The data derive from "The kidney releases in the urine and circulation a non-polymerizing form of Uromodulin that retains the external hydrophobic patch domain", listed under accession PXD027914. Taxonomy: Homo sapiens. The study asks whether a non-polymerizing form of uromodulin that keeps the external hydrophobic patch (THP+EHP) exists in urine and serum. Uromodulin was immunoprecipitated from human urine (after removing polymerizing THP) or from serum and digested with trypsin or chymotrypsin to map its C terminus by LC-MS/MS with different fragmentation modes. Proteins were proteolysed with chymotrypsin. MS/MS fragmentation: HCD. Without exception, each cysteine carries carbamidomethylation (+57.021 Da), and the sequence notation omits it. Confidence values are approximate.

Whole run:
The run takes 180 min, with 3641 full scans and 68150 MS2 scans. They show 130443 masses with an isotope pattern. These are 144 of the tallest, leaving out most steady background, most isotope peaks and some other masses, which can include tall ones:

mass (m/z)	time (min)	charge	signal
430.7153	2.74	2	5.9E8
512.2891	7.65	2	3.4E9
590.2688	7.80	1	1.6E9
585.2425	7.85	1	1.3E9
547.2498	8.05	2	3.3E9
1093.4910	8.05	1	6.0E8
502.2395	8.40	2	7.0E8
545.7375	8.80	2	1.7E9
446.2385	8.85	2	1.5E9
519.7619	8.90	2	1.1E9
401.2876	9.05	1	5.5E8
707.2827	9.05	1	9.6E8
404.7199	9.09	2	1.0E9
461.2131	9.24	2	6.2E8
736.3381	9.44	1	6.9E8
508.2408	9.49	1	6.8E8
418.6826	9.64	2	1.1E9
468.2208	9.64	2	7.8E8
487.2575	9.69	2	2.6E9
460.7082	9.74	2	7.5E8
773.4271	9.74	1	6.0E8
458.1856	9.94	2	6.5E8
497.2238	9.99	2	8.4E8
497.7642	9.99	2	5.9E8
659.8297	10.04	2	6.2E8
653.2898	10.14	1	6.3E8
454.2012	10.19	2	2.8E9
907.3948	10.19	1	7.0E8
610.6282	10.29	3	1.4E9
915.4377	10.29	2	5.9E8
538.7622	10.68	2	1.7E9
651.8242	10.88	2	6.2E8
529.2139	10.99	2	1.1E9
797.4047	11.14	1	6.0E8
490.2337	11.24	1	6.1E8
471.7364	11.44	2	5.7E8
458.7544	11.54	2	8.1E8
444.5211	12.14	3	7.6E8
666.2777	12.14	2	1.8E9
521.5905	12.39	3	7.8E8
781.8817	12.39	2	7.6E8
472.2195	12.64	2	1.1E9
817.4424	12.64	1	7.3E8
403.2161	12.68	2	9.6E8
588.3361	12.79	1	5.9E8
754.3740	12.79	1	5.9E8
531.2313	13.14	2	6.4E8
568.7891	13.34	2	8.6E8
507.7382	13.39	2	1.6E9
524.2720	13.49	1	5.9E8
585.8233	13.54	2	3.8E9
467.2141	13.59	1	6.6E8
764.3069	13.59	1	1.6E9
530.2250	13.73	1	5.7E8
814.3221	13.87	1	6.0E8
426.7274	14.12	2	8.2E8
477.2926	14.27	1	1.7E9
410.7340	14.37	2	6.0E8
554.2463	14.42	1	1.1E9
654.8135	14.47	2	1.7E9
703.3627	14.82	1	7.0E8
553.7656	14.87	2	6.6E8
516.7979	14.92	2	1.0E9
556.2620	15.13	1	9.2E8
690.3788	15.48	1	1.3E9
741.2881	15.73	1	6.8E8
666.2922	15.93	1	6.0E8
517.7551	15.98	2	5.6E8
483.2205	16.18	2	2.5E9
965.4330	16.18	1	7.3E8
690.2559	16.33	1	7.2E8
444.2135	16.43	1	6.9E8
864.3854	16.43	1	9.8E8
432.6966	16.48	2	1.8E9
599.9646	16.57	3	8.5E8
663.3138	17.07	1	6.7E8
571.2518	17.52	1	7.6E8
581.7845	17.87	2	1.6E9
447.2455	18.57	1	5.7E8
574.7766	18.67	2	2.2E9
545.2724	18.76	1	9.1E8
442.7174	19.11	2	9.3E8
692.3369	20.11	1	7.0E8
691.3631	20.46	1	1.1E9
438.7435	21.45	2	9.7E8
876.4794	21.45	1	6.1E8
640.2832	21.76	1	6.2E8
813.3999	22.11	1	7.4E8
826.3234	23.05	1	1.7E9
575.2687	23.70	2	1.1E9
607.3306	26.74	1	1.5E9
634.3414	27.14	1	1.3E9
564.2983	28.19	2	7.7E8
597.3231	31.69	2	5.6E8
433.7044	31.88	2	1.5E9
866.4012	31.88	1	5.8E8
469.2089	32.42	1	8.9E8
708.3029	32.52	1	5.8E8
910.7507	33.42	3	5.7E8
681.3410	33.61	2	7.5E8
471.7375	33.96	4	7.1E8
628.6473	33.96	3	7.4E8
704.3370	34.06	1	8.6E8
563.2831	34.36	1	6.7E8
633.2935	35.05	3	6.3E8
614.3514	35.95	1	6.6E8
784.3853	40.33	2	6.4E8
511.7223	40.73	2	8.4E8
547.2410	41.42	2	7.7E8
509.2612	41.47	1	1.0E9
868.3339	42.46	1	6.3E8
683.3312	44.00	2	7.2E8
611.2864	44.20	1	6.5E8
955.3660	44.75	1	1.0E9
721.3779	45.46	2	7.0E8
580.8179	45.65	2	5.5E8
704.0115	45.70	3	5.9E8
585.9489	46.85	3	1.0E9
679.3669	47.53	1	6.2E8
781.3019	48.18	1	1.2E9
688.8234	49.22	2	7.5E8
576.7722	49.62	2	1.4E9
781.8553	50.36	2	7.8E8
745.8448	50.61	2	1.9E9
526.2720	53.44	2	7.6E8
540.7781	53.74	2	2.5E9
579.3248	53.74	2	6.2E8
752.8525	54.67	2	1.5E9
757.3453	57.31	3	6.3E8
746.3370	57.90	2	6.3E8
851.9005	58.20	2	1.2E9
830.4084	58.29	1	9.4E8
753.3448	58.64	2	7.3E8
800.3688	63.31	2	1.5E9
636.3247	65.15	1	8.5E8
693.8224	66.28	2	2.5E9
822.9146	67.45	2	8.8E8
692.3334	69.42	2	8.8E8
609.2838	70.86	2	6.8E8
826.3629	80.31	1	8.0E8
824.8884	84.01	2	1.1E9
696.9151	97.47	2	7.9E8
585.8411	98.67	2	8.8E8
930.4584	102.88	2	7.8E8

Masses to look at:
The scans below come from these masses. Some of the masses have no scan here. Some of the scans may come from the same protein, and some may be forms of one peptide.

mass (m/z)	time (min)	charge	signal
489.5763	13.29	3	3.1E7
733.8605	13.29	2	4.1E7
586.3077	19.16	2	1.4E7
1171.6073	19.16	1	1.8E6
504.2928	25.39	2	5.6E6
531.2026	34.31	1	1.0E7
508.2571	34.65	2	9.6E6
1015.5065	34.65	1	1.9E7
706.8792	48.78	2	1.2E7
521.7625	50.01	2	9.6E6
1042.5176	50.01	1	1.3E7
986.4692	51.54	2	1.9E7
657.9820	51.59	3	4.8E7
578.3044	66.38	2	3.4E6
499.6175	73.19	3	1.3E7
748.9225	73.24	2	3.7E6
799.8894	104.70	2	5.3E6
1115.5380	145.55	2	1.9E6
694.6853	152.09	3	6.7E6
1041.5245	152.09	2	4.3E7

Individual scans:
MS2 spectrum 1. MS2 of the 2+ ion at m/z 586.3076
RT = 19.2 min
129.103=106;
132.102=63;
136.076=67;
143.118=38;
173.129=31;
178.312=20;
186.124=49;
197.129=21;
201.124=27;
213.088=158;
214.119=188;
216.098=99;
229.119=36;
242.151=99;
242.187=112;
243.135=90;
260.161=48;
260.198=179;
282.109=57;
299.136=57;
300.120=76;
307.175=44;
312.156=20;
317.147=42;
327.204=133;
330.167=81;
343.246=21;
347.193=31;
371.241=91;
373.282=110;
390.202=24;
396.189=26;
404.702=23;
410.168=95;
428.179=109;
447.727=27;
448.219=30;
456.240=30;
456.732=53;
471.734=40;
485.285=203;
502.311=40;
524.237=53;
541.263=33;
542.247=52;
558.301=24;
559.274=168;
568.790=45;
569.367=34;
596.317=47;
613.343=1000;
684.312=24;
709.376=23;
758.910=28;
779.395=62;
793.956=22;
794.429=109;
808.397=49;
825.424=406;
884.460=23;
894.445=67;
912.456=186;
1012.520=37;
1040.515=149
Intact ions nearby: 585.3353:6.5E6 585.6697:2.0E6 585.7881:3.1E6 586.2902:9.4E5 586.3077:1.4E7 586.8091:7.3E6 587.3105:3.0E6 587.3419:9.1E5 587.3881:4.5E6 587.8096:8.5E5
Fragment assignments: y_1+ (132.102), y_2+ (260.161), y_3+ (347.193), y_5+ (559.274), b_3+ (371.241), b_4+ (485.285), b_5+ (613.343), b_5++ (307.175), b_7+ (825.424), b_8+ (912.456), b_8++ (456.732), b_9+ (1040.515), y_2-H2O+ (242.151), y_2-NH3+ (243.135), y_3-NH3+ (330.167), y_5-H2O+ (541.263), y_5-NH3+ (542.247), b_5-NH3+ (596.317), b_7-NH3+ (808.397), b_7-NH3++ (404.702), b_8-H2O+ (894.445), b_8-H2O++ (447.727), b_8-NH3++ (448.219), a_3+ (343.246), a_8+ (884.460), a_9+ (1012.520), internal-PD (213.088), internal-SQ (216.098), internal-PDS-H2O (282.109), internal-PDS (300.120), internal-QPDS (428.179)
Interpretation: RTLNQPDSQL - 99%
From: Alpha-1-antitrypsin (SERPINA1, P01009)

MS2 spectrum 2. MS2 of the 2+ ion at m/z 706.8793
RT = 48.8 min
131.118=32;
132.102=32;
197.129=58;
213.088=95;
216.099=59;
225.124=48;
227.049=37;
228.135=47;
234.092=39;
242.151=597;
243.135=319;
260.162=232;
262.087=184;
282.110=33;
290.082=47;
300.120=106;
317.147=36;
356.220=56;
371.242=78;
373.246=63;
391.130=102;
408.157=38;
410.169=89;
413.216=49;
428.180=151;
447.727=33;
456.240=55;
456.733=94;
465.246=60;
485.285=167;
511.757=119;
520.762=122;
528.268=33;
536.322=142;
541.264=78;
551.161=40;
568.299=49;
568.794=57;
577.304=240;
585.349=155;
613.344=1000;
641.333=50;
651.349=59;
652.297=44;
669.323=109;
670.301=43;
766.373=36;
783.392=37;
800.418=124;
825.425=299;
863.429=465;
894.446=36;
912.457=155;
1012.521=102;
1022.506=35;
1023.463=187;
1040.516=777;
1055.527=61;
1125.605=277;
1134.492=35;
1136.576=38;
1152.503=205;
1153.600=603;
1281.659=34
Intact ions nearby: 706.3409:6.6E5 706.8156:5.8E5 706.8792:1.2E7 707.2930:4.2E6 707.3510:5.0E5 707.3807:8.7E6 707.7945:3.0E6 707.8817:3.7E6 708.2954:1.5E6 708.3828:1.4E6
Relative to scan 1, the neutral mass is about 241.14 Da heavier. Recurring here: scan 1's b_4+, b_5+, b_7+, b_8+, b_8++, b_9+, y_1+ and y_2+. Shifted by that mass: that scan's y_5+ to 800.418 (y_7+ here).
Fragment assignments: y_1+ (132.102), y_2+ (260.162), y_3+ (373.246), y_7+ (800.418), b_3+ (371.242), b_4+ (485.285), b_5+ (613.344), b_7+ (825.425), b_7++ (413.216), b_8+ (912.457), b_8++ (456.733), b_9+ (1040.516), b_9++ (520.762), b_10+ (1153.600), b_10++ (577.304), b_11+ (1281.659), b_11++ (641.333), y_2-H2O+ (242.151), y_2-NH3+ (243.135), y_3-NH3+ (356.220), y_7-NH3+ (783.392), b_8-H2O+ (894.446), b_8-H2O++ (447.727), b_9-H2O+ (1022.506), b_9-H2O++ (511.757), b_10-NH3+ (1136.576), b_10-H2O++ (568.299), b_10-NH3++ (568.794), a_5+ (585.349), a_9+ (1012.521), a_10+ (1125.605), internal-PD (213.088), internal-SQ (216.099), internal-LN (228.135), internal-PDS-H2O (282.110), internal-PDS (300.120), internal-QPDS (428.180), internal-PDSQL (541.264), internal-PDSQLQ (669.323)
Interpretation: RTLNQPDSQLQL - 99%
From: Alpha-1-antitrypsin (SERPINA1, P01009)

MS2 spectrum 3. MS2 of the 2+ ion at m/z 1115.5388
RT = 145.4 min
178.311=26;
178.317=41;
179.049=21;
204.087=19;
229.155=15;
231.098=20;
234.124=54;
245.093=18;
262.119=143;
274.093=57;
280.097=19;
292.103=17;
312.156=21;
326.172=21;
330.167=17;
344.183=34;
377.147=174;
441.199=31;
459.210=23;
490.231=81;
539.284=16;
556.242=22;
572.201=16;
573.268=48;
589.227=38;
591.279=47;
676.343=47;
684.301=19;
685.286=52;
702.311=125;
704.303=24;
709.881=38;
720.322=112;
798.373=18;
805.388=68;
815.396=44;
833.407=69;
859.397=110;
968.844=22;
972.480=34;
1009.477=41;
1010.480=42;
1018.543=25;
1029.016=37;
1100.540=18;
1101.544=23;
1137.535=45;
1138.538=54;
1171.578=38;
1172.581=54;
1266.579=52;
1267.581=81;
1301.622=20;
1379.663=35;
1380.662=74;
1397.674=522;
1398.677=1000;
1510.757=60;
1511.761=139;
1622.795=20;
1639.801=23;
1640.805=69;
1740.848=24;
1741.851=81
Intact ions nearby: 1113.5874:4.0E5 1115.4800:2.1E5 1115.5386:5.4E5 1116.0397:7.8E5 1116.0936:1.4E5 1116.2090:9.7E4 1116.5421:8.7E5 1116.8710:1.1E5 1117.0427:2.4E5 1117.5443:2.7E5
Fragment assignments: y_7+ (859.397), y_8+ (972.480), y_9+ (1100.540), y_10+ (1171.578), y_12+ (1397.674), y_13+ (1510.757), y_14+ (1639.801), y_15+ (1740.848), b_2+ (262.119), b_3+ (377.147), b_4+ (490.231), b_5+ (591.279), b_6+ (720.322), b_7+ (833.407), y_12-H2O+ (1379.663), b_2-NH3+ (245.093), b_5-H2O+ (573.268), b_6-H2O+ (702.311), b_7-H2O+ (815.396), a_2+ (234.124), internal-TE (231.098), internal-N(deam)LT-H2O (312.156), internal-LTE-H2O (326.172), internal-N(deam)LT (330.167), internal-LTE (344.183), internal-N(deam)LTE (459.210), internal-PEAQI (539.284), internal-PEAQIH (676.343), y_9+ M+1 (1101.544), y_10+ M+1 (1172.581)
Interpretation: NFN(deam)LTEIPEAQIHEGFQEL - 98%
From: Alpha-1-antitrypsin (SERPINA1, P01009)

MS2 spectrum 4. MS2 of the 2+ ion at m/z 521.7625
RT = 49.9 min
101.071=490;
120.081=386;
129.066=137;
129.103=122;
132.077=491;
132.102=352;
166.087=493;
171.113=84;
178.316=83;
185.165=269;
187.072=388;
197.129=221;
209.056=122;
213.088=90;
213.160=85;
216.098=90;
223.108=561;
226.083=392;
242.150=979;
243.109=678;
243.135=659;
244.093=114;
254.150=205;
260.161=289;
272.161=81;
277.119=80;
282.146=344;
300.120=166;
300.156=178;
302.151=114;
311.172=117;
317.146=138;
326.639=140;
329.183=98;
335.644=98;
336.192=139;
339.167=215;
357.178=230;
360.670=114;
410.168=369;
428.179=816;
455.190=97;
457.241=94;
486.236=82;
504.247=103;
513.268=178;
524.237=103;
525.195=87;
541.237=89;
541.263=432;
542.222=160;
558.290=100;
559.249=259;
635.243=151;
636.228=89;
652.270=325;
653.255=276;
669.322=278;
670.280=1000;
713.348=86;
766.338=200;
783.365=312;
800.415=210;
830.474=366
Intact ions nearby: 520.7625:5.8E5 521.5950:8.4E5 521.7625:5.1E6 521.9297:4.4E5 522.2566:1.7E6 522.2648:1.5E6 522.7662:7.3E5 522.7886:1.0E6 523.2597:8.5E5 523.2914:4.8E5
Against scan 2, this peptide measures about 370.23 Da lighter. The peaks in common include scan 2's y_1+, y_2+ and y_7+. Moved by the same mass: that scan's b_5+ to 243.109 (b_2+ here), b_7+ to 455.190 (b_4+ here), b_8+ to 542.222 (b_5+ here), b_9+ to 670.280 (b_6+ here), b_10+ to 783.365 (b_7+ here).
Fragment assignments: y_1+ (132.102), y_2+ (260.161), y_7+ (800.415), b_2+ (243.109), b_4+ (455.190), b_5+ (542.222), b_6+ (670.280), b_7+ (783.365), y_2-H2O+ (242.150), y_2-NH3+ (243.135), b_2-NH3+ (226.083), b_5-NH3+ (525.195), b_6-H2O+ (652.270), b_6-NH3+ (653.255), b_7-NH3+ (766.338), internal-PDS (300.120), internal-SQL-H2O (311.172), internal-SQL (329.183), internal-QPDS (428.179), internal-SQLQ (457.241), internal-PDSQL (541.263), internal-PDSQLQ (669.322), imm Q (101.071)
Interpretation: NQPDSQLQL - 99%
From: Alpha-1-antitrypsin (SERPINA1, P01009)

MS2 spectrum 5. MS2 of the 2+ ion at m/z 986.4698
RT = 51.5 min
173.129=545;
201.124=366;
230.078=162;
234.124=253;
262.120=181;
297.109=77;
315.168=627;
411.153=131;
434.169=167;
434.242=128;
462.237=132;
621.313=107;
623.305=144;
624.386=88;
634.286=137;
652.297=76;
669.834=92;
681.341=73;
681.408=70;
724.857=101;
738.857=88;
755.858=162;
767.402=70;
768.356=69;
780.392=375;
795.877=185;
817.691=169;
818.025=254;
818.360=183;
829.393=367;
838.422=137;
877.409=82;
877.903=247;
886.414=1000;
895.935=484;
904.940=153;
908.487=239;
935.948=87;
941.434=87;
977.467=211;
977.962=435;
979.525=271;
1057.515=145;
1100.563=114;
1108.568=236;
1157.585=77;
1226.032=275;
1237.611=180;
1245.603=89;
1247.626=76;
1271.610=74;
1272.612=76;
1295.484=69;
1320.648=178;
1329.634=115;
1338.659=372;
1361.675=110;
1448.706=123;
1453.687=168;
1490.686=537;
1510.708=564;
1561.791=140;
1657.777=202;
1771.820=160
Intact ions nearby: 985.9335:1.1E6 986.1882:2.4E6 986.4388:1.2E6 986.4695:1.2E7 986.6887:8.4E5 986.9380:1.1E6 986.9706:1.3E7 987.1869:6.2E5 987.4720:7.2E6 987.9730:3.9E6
Fragment assignments: y_2+ (297.109), y_3+ (411.153), y_5+ (652.297), y_6+ (780.392), y_7+ (908.487), y_8+ (979.525), y_9+ (1108.568), y_10+ (1237.611), y_11+ (1338.659), y_11++ (669.834), y_12+ (1453.687), y_13+ (1510.708), y_13++ (755.858), y_14+ (1657.777), y_14++ (829.393), y_15+ (1771.820), y_15++ (886.414), y_16++ (935.948), b_2+ (201.124), b_3+ (315.168), b_4+ (462.237), b_6+ (634.286), b_12+ (1320.648), b_13+ (1448.706), b_13++ (724.857), b_14+ (1561.791), b_15++ (838.422), b_16++ (895.935), y_15-H2O++ (877.409), y_15-NH3++ (877.903), a_2+ (173.129), a_4+ (434.242), precursor-H2O++ (977.467), precursor-NH3++ (977.962), internal-ND (230.078), internal-NF-CO (234.124), internal-NF (262.120), internal-NFGD (434.169)
Interpretation: TVNFGDTEEAKKQINDY - 99%
From: Alpha-1-antitrypsin (SERPINA1, P01009)

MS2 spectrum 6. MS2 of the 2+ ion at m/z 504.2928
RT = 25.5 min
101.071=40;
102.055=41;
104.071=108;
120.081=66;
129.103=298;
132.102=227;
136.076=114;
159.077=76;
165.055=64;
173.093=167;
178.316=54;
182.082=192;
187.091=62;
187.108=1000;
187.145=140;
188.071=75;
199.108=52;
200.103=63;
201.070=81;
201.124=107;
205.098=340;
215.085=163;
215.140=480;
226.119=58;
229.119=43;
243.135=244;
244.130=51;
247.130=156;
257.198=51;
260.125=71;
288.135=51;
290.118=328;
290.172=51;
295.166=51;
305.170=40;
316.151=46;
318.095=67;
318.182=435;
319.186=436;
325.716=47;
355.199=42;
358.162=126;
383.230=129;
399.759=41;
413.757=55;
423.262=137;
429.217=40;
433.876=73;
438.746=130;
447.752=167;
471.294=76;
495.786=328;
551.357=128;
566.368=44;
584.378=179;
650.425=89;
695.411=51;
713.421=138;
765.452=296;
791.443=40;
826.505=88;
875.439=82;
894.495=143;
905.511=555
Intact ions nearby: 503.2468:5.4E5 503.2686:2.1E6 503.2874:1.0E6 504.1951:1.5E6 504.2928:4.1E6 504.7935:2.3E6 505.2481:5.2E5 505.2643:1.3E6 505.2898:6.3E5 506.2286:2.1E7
Fragment assignments: y_1+ (182.082), y_2+ (295.166), y_3+ (423.262), y_4+ (551.357), y_5+ (650.425), y_5++ (325.716), y_6+ (765.452), y_6++ (383.230), y_7+ (894.495), y_7++ (447.752), b_2+ (243.135), b_3+ (358.162), b_6+ (713.421), b_7+ (826.505), b_7++ (413.757), y_7-H2O++ (438.746), b_6-H2O+ (695.411), a_2+ (215.140), internal-DVKK (471.294), imm E (102.055), imm Y (136.076)
Interpretation: LEDVKKLY - 99%
From: Alpha-1-antitrypsin (SERPINA1, P01009)

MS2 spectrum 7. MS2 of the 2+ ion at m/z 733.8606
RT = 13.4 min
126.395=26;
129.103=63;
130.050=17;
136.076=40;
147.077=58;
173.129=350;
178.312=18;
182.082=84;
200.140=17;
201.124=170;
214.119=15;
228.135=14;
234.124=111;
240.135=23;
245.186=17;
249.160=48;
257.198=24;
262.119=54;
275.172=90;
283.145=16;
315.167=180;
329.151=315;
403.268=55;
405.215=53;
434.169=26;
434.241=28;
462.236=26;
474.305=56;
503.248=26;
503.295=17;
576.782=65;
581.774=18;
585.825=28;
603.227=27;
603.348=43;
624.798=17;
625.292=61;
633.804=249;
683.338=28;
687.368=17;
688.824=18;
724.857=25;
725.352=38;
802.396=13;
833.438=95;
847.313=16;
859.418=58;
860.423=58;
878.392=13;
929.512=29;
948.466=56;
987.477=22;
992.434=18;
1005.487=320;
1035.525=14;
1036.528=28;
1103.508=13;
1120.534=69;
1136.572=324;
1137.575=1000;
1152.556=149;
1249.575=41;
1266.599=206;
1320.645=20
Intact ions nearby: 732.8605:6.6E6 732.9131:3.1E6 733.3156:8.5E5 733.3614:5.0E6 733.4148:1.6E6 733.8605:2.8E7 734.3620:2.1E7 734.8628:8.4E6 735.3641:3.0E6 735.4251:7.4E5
Against scan 5, the neutral mass is about 505.22 Da lighter. Shared peaks include that scan's b_2+, b_3+, b_4+ and b_12+. Moved by the same mass: that scan's y_5+ to 147.077 (y_1+ here), y_6+ to 275.172 (y_2+ here), y_7+ to 403.268 (y_3+ here), y_8+ to 474.305 (y_4+ here), y_9+ to 603.348 (y_5+ here).
Fragment assignments: y_1+ (147.077), y_2+ (275.172), y_3+ (403.268), y_4+ (474.305), y_5+ (603.348), y_7+ (833.438), y_8+ (948.466), y_9+ (1005.487), y_9++ (503.248), y_10+ (1152.556), y_10++ (576.782), y_11+ (1266.599), y_11++ (633.804), y_12++ (683.338), b_2+ (201.124), b_3+ (315.167), b_4+ (462.236), b_12+ (1320.645), y_1-NH3+ (130.050), y_9-H2O+ (987.477), y_11-NH3+ (1249.575), y_11-H2O++ (624.798), y_11-NH3++ (625.292), a_2+ (173.129), a_4+ (434.241), precursor-H2O++ (724.857), precursor-NH3++ (725.352), internal-AK (200.140), internal-VN (214.119), internal-NF-CO (234.124), internal-KK (257.198), internal-NF (262.119), internal-NFGD (434.169)
Interpretation: TVNFGDTEEAKKQ - 99%
From: Alpha-1-antitrypsin (SERPINA1, P01009)

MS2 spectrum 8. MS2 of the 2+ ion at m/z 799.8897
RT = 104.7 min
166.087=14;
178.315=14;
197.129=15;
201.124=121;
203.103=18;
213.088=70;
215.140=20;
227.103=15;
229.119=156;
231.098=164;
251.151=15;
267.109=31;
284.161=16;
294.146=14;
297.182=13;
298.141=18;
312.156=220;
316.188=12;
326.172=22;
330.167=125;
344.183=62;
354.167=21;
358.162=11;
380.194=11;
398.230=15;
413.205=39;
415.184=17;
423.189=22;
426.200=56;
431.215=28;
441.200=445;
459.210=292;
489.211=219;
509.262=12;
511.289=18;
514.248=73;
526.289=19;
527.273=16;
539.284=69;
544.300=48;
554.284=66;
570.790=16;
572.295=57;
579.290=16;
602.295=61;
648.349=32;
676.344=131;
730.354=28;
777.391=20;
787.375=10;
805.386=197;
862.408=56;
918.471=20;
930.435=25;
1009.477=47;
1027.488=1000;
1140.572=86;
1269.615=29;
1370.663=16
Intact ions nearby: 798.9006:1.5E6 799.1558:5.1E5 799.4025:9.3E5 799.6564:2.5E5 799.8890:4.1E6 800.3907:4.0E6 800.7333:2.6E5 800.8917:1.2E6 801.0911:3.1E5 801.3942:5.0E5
Fragment assignments: y_1+ (166.087), y_4+ (489.211), y_5+ (602.295), y_6+ (730.354), y_8+ (930.435), y_9+ (1027.488), y_9++ (514.248), y_10+ (1140.572), y_10++ (570.790), y_11+ (1269.615), y_12+ (1370.663), b_2+ (229.119), b_3+ (330.167), b_4+ (459.210), b_5+ (572.295), y_9-H2O+ (1009.477), b_3-H2O+ (312.156), b_4-H2O+ (441.200), b_5-H2O+ (554.284), a_2+ (201.124), a_4+ (431.215), a_5+ (544.300), internal-LT-H2O (197.129), internal-TE-CO (203.103), internal-TE-H2O (213.088), internal-LT (215.140), internal-PE (227.103), internal-TE (231.098), internal-IH (251.151), internal-HE (267.109), internal-PEA (298.141), internal-LTE-H2O (326.172), internal-LTE (344.183), internal-IHE (380.194), internal-PEAQ (426.200), internal-PEAQI (539.284), internal-PEAQIH (676.344)
Interpretation: N(deam)LTEIPEAQIHEGF - 99%
From: Alpha-1-antitrypsin (SERPINA1, P01009)

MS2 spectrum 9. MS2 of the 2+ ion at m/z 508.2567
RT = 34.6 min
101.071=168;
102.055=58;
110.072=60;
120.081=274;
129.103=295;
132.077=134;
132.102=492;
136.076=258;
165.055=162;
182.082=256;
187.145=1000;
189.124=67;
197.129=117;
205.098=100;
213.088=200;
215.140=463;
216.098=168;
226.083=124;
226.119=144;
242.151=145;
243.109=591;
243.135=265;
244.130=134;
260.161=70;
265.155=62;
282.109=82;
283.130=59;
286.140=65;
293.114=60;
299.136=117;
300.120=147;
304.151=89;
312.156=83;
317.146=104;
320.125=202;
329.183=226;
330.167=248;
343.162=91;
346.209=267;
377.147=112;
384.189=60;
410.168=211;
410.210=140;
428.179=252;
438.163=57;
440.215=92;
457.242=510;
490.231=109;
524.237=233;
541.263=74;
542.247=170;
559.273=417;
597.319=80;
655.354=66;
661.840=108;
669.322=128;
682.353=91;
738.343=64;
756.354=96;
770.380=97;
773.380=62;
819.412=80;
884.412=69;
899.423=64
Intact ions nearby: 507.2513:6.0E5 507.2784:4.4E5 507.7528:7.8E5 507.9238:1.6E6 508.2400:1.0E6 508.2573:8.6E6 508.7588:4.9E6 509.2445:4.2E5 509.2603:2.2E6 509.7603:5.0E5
Relative to scan 1, this peptide measures about 156.10 Da lighter. Recurring here: that scan's y_1+, y_2+ and y_5+. Moved by the same mass: scan 1's b_3+ to 215.140 (b_2+ here), b_4+ to 329.183 (b_3+ here), b_5+ to 457.242 (b_4+ here), b_7+ to 669.322 (b_6+ here), b_8+ to 756.354 (b_7+ here).
Fragment assignments: y_1+ (132.102), y_2+ (260.161), y_5+ (559.273), b_2+ (215.140), b_3+ (329.183), b_4+ (457.242), b_6+ (669.322), b_7+ (756.354), b_8+ (884.412), y_2-H2O+ (242.151), y_2-NH3+ (243.135), y_3-NH3+ (330.167), y_5-H2O+ (541.263), y_5-NH3+ (542.247), b_2-H2O+ (197.129), b_3-NH3+ (312.156), b_4-NH3+ (440.215), b_7-H2O+ (738.343), a_2+ (187.145), internal-PD (213.088), internal-SQ (216.098), internal-QP (226.119), internal-NQ (243.109), internal-PDS-H2O (282.109), internal-PDS (300.120), internal-QPDS (428.179), imm Q (101.071)
Interpretation: TLNQPDSQL - 99%
From: Alpha-1-antitrypsin (SERPINA1, P01009)

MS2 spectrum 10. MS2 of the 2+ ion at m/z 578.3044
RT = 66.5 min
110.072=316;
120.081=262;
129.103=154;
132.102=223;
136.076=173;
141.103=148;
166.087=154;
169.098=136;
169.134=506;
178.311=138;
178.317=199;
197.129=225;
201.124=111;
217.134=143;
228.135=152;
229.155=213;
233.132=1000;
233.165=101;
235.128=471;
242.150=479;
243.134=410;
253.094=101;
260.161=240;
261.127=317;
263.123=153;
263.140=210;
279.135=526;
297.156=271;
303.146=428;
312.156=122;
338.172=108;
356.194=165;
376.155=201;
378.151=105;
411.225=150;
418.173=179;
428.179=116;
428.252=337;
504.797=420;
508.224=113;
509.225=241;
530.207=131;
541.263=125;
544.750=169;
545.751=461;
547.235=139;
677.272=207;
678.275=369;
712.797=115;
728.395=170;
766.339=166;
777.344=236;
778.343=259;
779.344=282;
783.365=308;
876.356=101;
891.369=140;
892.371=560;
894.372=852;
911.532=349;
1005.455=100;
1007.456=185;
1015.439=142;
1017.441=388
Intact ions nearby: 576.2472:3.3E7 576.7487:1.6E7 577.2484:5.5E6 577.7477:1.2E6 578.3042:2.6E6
Compared with scan 4, the neutral mass is about 113.08 Da heavier. Recurring here: scan 4's y_1+ and y_2+. Moved by the same mass: scan 4's b_2+ to 356.194 (b_3+ here), b_6+ to 783.365 (b_7+ here).
Fragment assignments: y_1+ (132.102), y_2+ (260.161), b_2+ (228.135), b_3+ (356.194), b_7+ (783.365), y_2-H2O+ (242.150), y_2-NH3+ (243.134), b_7-NH3+ (766.339)
Interpretation: LNQPDSQLQL - 90%
From: Alpha-1-antitrypsin (SERPINA1, P01009)

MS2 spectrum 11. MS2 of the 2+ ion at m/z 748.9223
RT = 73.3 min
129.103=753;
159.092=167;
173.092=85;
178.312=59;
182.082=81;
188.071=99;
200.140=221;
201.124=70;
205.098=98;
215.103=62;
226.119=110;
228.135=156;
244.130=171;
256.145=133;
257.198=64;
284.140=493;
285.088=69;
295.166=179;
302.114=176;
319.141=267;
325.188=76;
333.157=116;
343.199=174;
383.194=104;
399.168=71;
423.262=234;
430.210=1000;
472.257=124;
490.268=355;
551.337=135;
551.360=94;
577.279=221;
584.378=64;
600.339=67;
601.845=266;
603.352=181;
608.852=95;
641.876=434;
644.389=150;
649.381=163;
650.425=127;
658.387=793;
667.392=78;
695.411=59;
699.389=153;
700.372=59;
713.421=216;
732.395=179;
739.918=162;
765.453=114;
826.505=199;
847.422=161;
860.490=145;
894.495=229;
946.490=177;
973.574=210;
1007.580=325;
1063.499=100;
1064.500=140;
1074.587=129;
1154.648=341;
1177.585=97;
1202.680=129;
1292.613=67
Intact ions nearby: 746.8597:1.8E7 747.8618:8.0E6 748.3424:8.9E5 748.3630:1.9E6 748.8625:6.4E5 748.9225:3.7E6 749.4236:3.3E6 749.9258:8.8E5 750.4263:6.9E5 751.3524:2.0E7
Relative to scan 6, this peptide measures about 489.26 Da heavier. Shared peaks include that scan's y_1+, y_2+, y_3+, y_4+, y_5+, y_6+ and y_7+. Moved by the same mass, divided by the ion's charge: that scan's b_2+ to 732.395 (b_6+ here), b_3+ to 847.422 (b_7+ here), b_6+ to 1202.680 (b_10+ here), b_7++ to 658.387 (b_11++ here).
Fragment assignments: y_1+ (182.082), y_2+ (295.166), y_3+ (423.262), y_4+ (551.360), y_5+ (650.425), y_6+ (765.453), y_7+ (894.495), y_8+ (1007.580), y_9+ (1154.648), y_10++ (641.876), y_11++ (699.389), b_2+ (215.103), b_3+ (343.199), b_4+ (490.268), b_5+ (603.352), b_6+ (732.395), b_7+ (847.422), b_8+ (946.490), b_9+ (1074.587), b_10+ (1202.680), b_10++ (601.845), b_11++ (658.387), b_3-H2O+ (325.188), b_4-H2O+ (472.257), b_11-H2O++ (649.381), precursor-H2O++ (739.918), internal-DK (244.130), internal-KK (257.198)
Interpretation: VDKFLEDVKKLY - 99%
From: Alpha-1-antitrypsin (SERPINA1, P01009)

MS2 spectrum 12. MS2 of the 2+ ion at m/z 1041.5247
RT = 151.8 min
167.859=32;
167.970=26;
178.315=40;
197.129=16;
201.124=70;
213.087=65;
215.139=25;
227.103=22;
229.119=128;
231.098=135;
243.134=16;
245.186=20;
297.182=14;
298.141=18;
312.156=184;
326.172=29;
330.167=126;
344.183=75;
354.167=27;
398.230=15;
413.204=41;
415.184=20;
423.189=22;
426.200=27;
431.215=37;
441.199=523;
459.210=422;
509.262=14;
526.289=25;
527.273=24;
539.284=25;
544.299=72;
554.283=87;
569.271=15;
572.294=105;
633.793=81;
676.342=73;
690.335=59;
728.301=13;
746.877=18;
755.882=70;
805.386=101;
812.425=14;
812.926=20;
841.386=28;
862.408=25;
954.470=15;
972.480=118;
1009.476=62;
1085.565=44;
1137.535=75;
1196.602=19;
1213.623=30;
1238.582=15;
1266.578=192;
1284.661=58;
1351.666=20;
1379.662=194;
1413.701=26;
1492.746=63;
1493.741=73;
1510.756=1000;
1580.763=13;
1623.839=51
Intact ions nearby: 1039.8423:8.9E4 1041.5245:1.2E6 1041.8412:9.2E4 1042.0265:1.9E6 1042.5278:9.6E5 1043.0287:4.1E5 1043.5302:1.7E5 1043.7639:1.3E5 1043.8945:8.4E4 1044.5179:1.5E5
Compared with scan 8, the neutral mass is about 483.27 Da heavier. Recurring here: that scan's b_2+, b_3+, b_4+ and b_5+. Moved by the same mass: scan 8's y_4+ to 972.480 (y_8+ here), y_5+ to 1085.565 (y_9+ here), y_6+ to 1213.623 (y_10+ here), y_8+ to 1413.701 (y_12+ here), y_9+ to 1510.756 (y_13+ here).
Fragment assignments: y_2+ (245.186), y_8+ (972.480), y_9+ (1085.565), y_10+ (1213.623), y_11+ (1284.661), y_12+ (1413.701), y_13+ (1510.756), y_13++ (755.882), y_14+ (1623.839), y_14++ (812.425), b_2+ (229.119), b_3+ (330.167), b_4+ (459.210), b_5+ (572.294), b_14+ (1580.763), y_8-H2O+ (954.470), y_10-NH3+ (1196.602), y_13-H2O+ (1492.746), y_13-NH3+ (1493.741), y_13-H2O++ (746.877), b_3-H2O+ (312.156), b_4-H2O+ (441.199), b_5-H2O+ (554.283), a_2+ (201.124), a_4+ (431.215), a_5+ (544.299), internal-LT-H2O (197.129), internal-TE-H2O (213.087), internal-LT (215.139), internal-PE (227.103), internal-TE (231.098), internal-EI (243.134), internal-PEA (298.141), internal-LTE-H2O (326.172), internal-LTE (344.183), internal-PEAQ (426.200), internal-PEAQI (539.284), internal-PEAQIH (676.342), y_14++ M+1 (812.926)
Interpretation: N(deam)LTEIPEAQIHEGFQELL - 98%
From: Alpha-1-antitrypsin (SERPINA1, P01009)

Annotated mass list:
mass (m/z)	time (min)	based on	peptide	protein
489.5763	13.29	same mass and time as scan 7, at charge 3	TVNFGDTEEAKKQ	SERPINA1
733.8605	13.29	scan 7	TVNFGDTEEAKKQ	SERPINA1
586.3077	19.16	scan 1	RTLNQPDSQL	SERPINA1
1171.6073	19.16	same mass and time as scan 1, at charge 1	RTLNQPDSQL	SERPINA1
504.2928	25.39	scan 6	LEDVKKLY	SERPINA1
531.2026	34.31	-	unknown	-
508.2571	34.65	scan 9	TLNQPDSQL	SERPINA1
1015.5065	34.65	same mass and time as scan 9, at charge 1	TLNQPDSQL	SERPINA1
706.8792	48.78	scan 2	RTLNQPDSQLQL	SERPINA1
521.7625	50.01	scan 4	NQPDSQLQL	SERPINA1
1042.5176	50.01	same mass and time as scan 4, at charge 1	NQPDSQLQL	SERPINA1
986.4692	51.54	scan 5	TVNFGDTEEAKKQINDY	SERPINA1
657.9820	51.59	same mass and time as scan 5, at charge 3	TVNFGDTEEAKKQINDY	SERPINA1
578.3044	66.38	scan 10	LNQPDSQLQL	SERPINA1
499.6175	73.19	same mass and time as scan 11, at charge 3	VDKFLEDVKKLY	SERPINA1
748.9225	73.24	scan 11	VDKFLEDVKKLY	SERPINA1
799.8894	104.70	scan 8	N(deam)LTEIPEAQIHEGF	SERPINA1
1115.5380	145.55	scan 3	NFN(deam)LTEIPEAQIHEGFQEL	SERPINA1
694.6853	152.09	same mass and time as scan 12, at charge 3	N(deam)LTEIPEAQIHEGFQELL	SERPINA1
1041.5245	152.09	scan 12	N(deam)LTEIPEAQIHEGFQELL	SERPINA1

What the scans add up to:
- Scans 1, 2, 3, 4, 5, 6, 7, 8, 9, 10, 11 and 12: 12 peptides of Alpha-1-antitrypsin (SERPINA1, P01009). These scans cover residues 105-136, 151-162 and 168-184 of its 418 residues.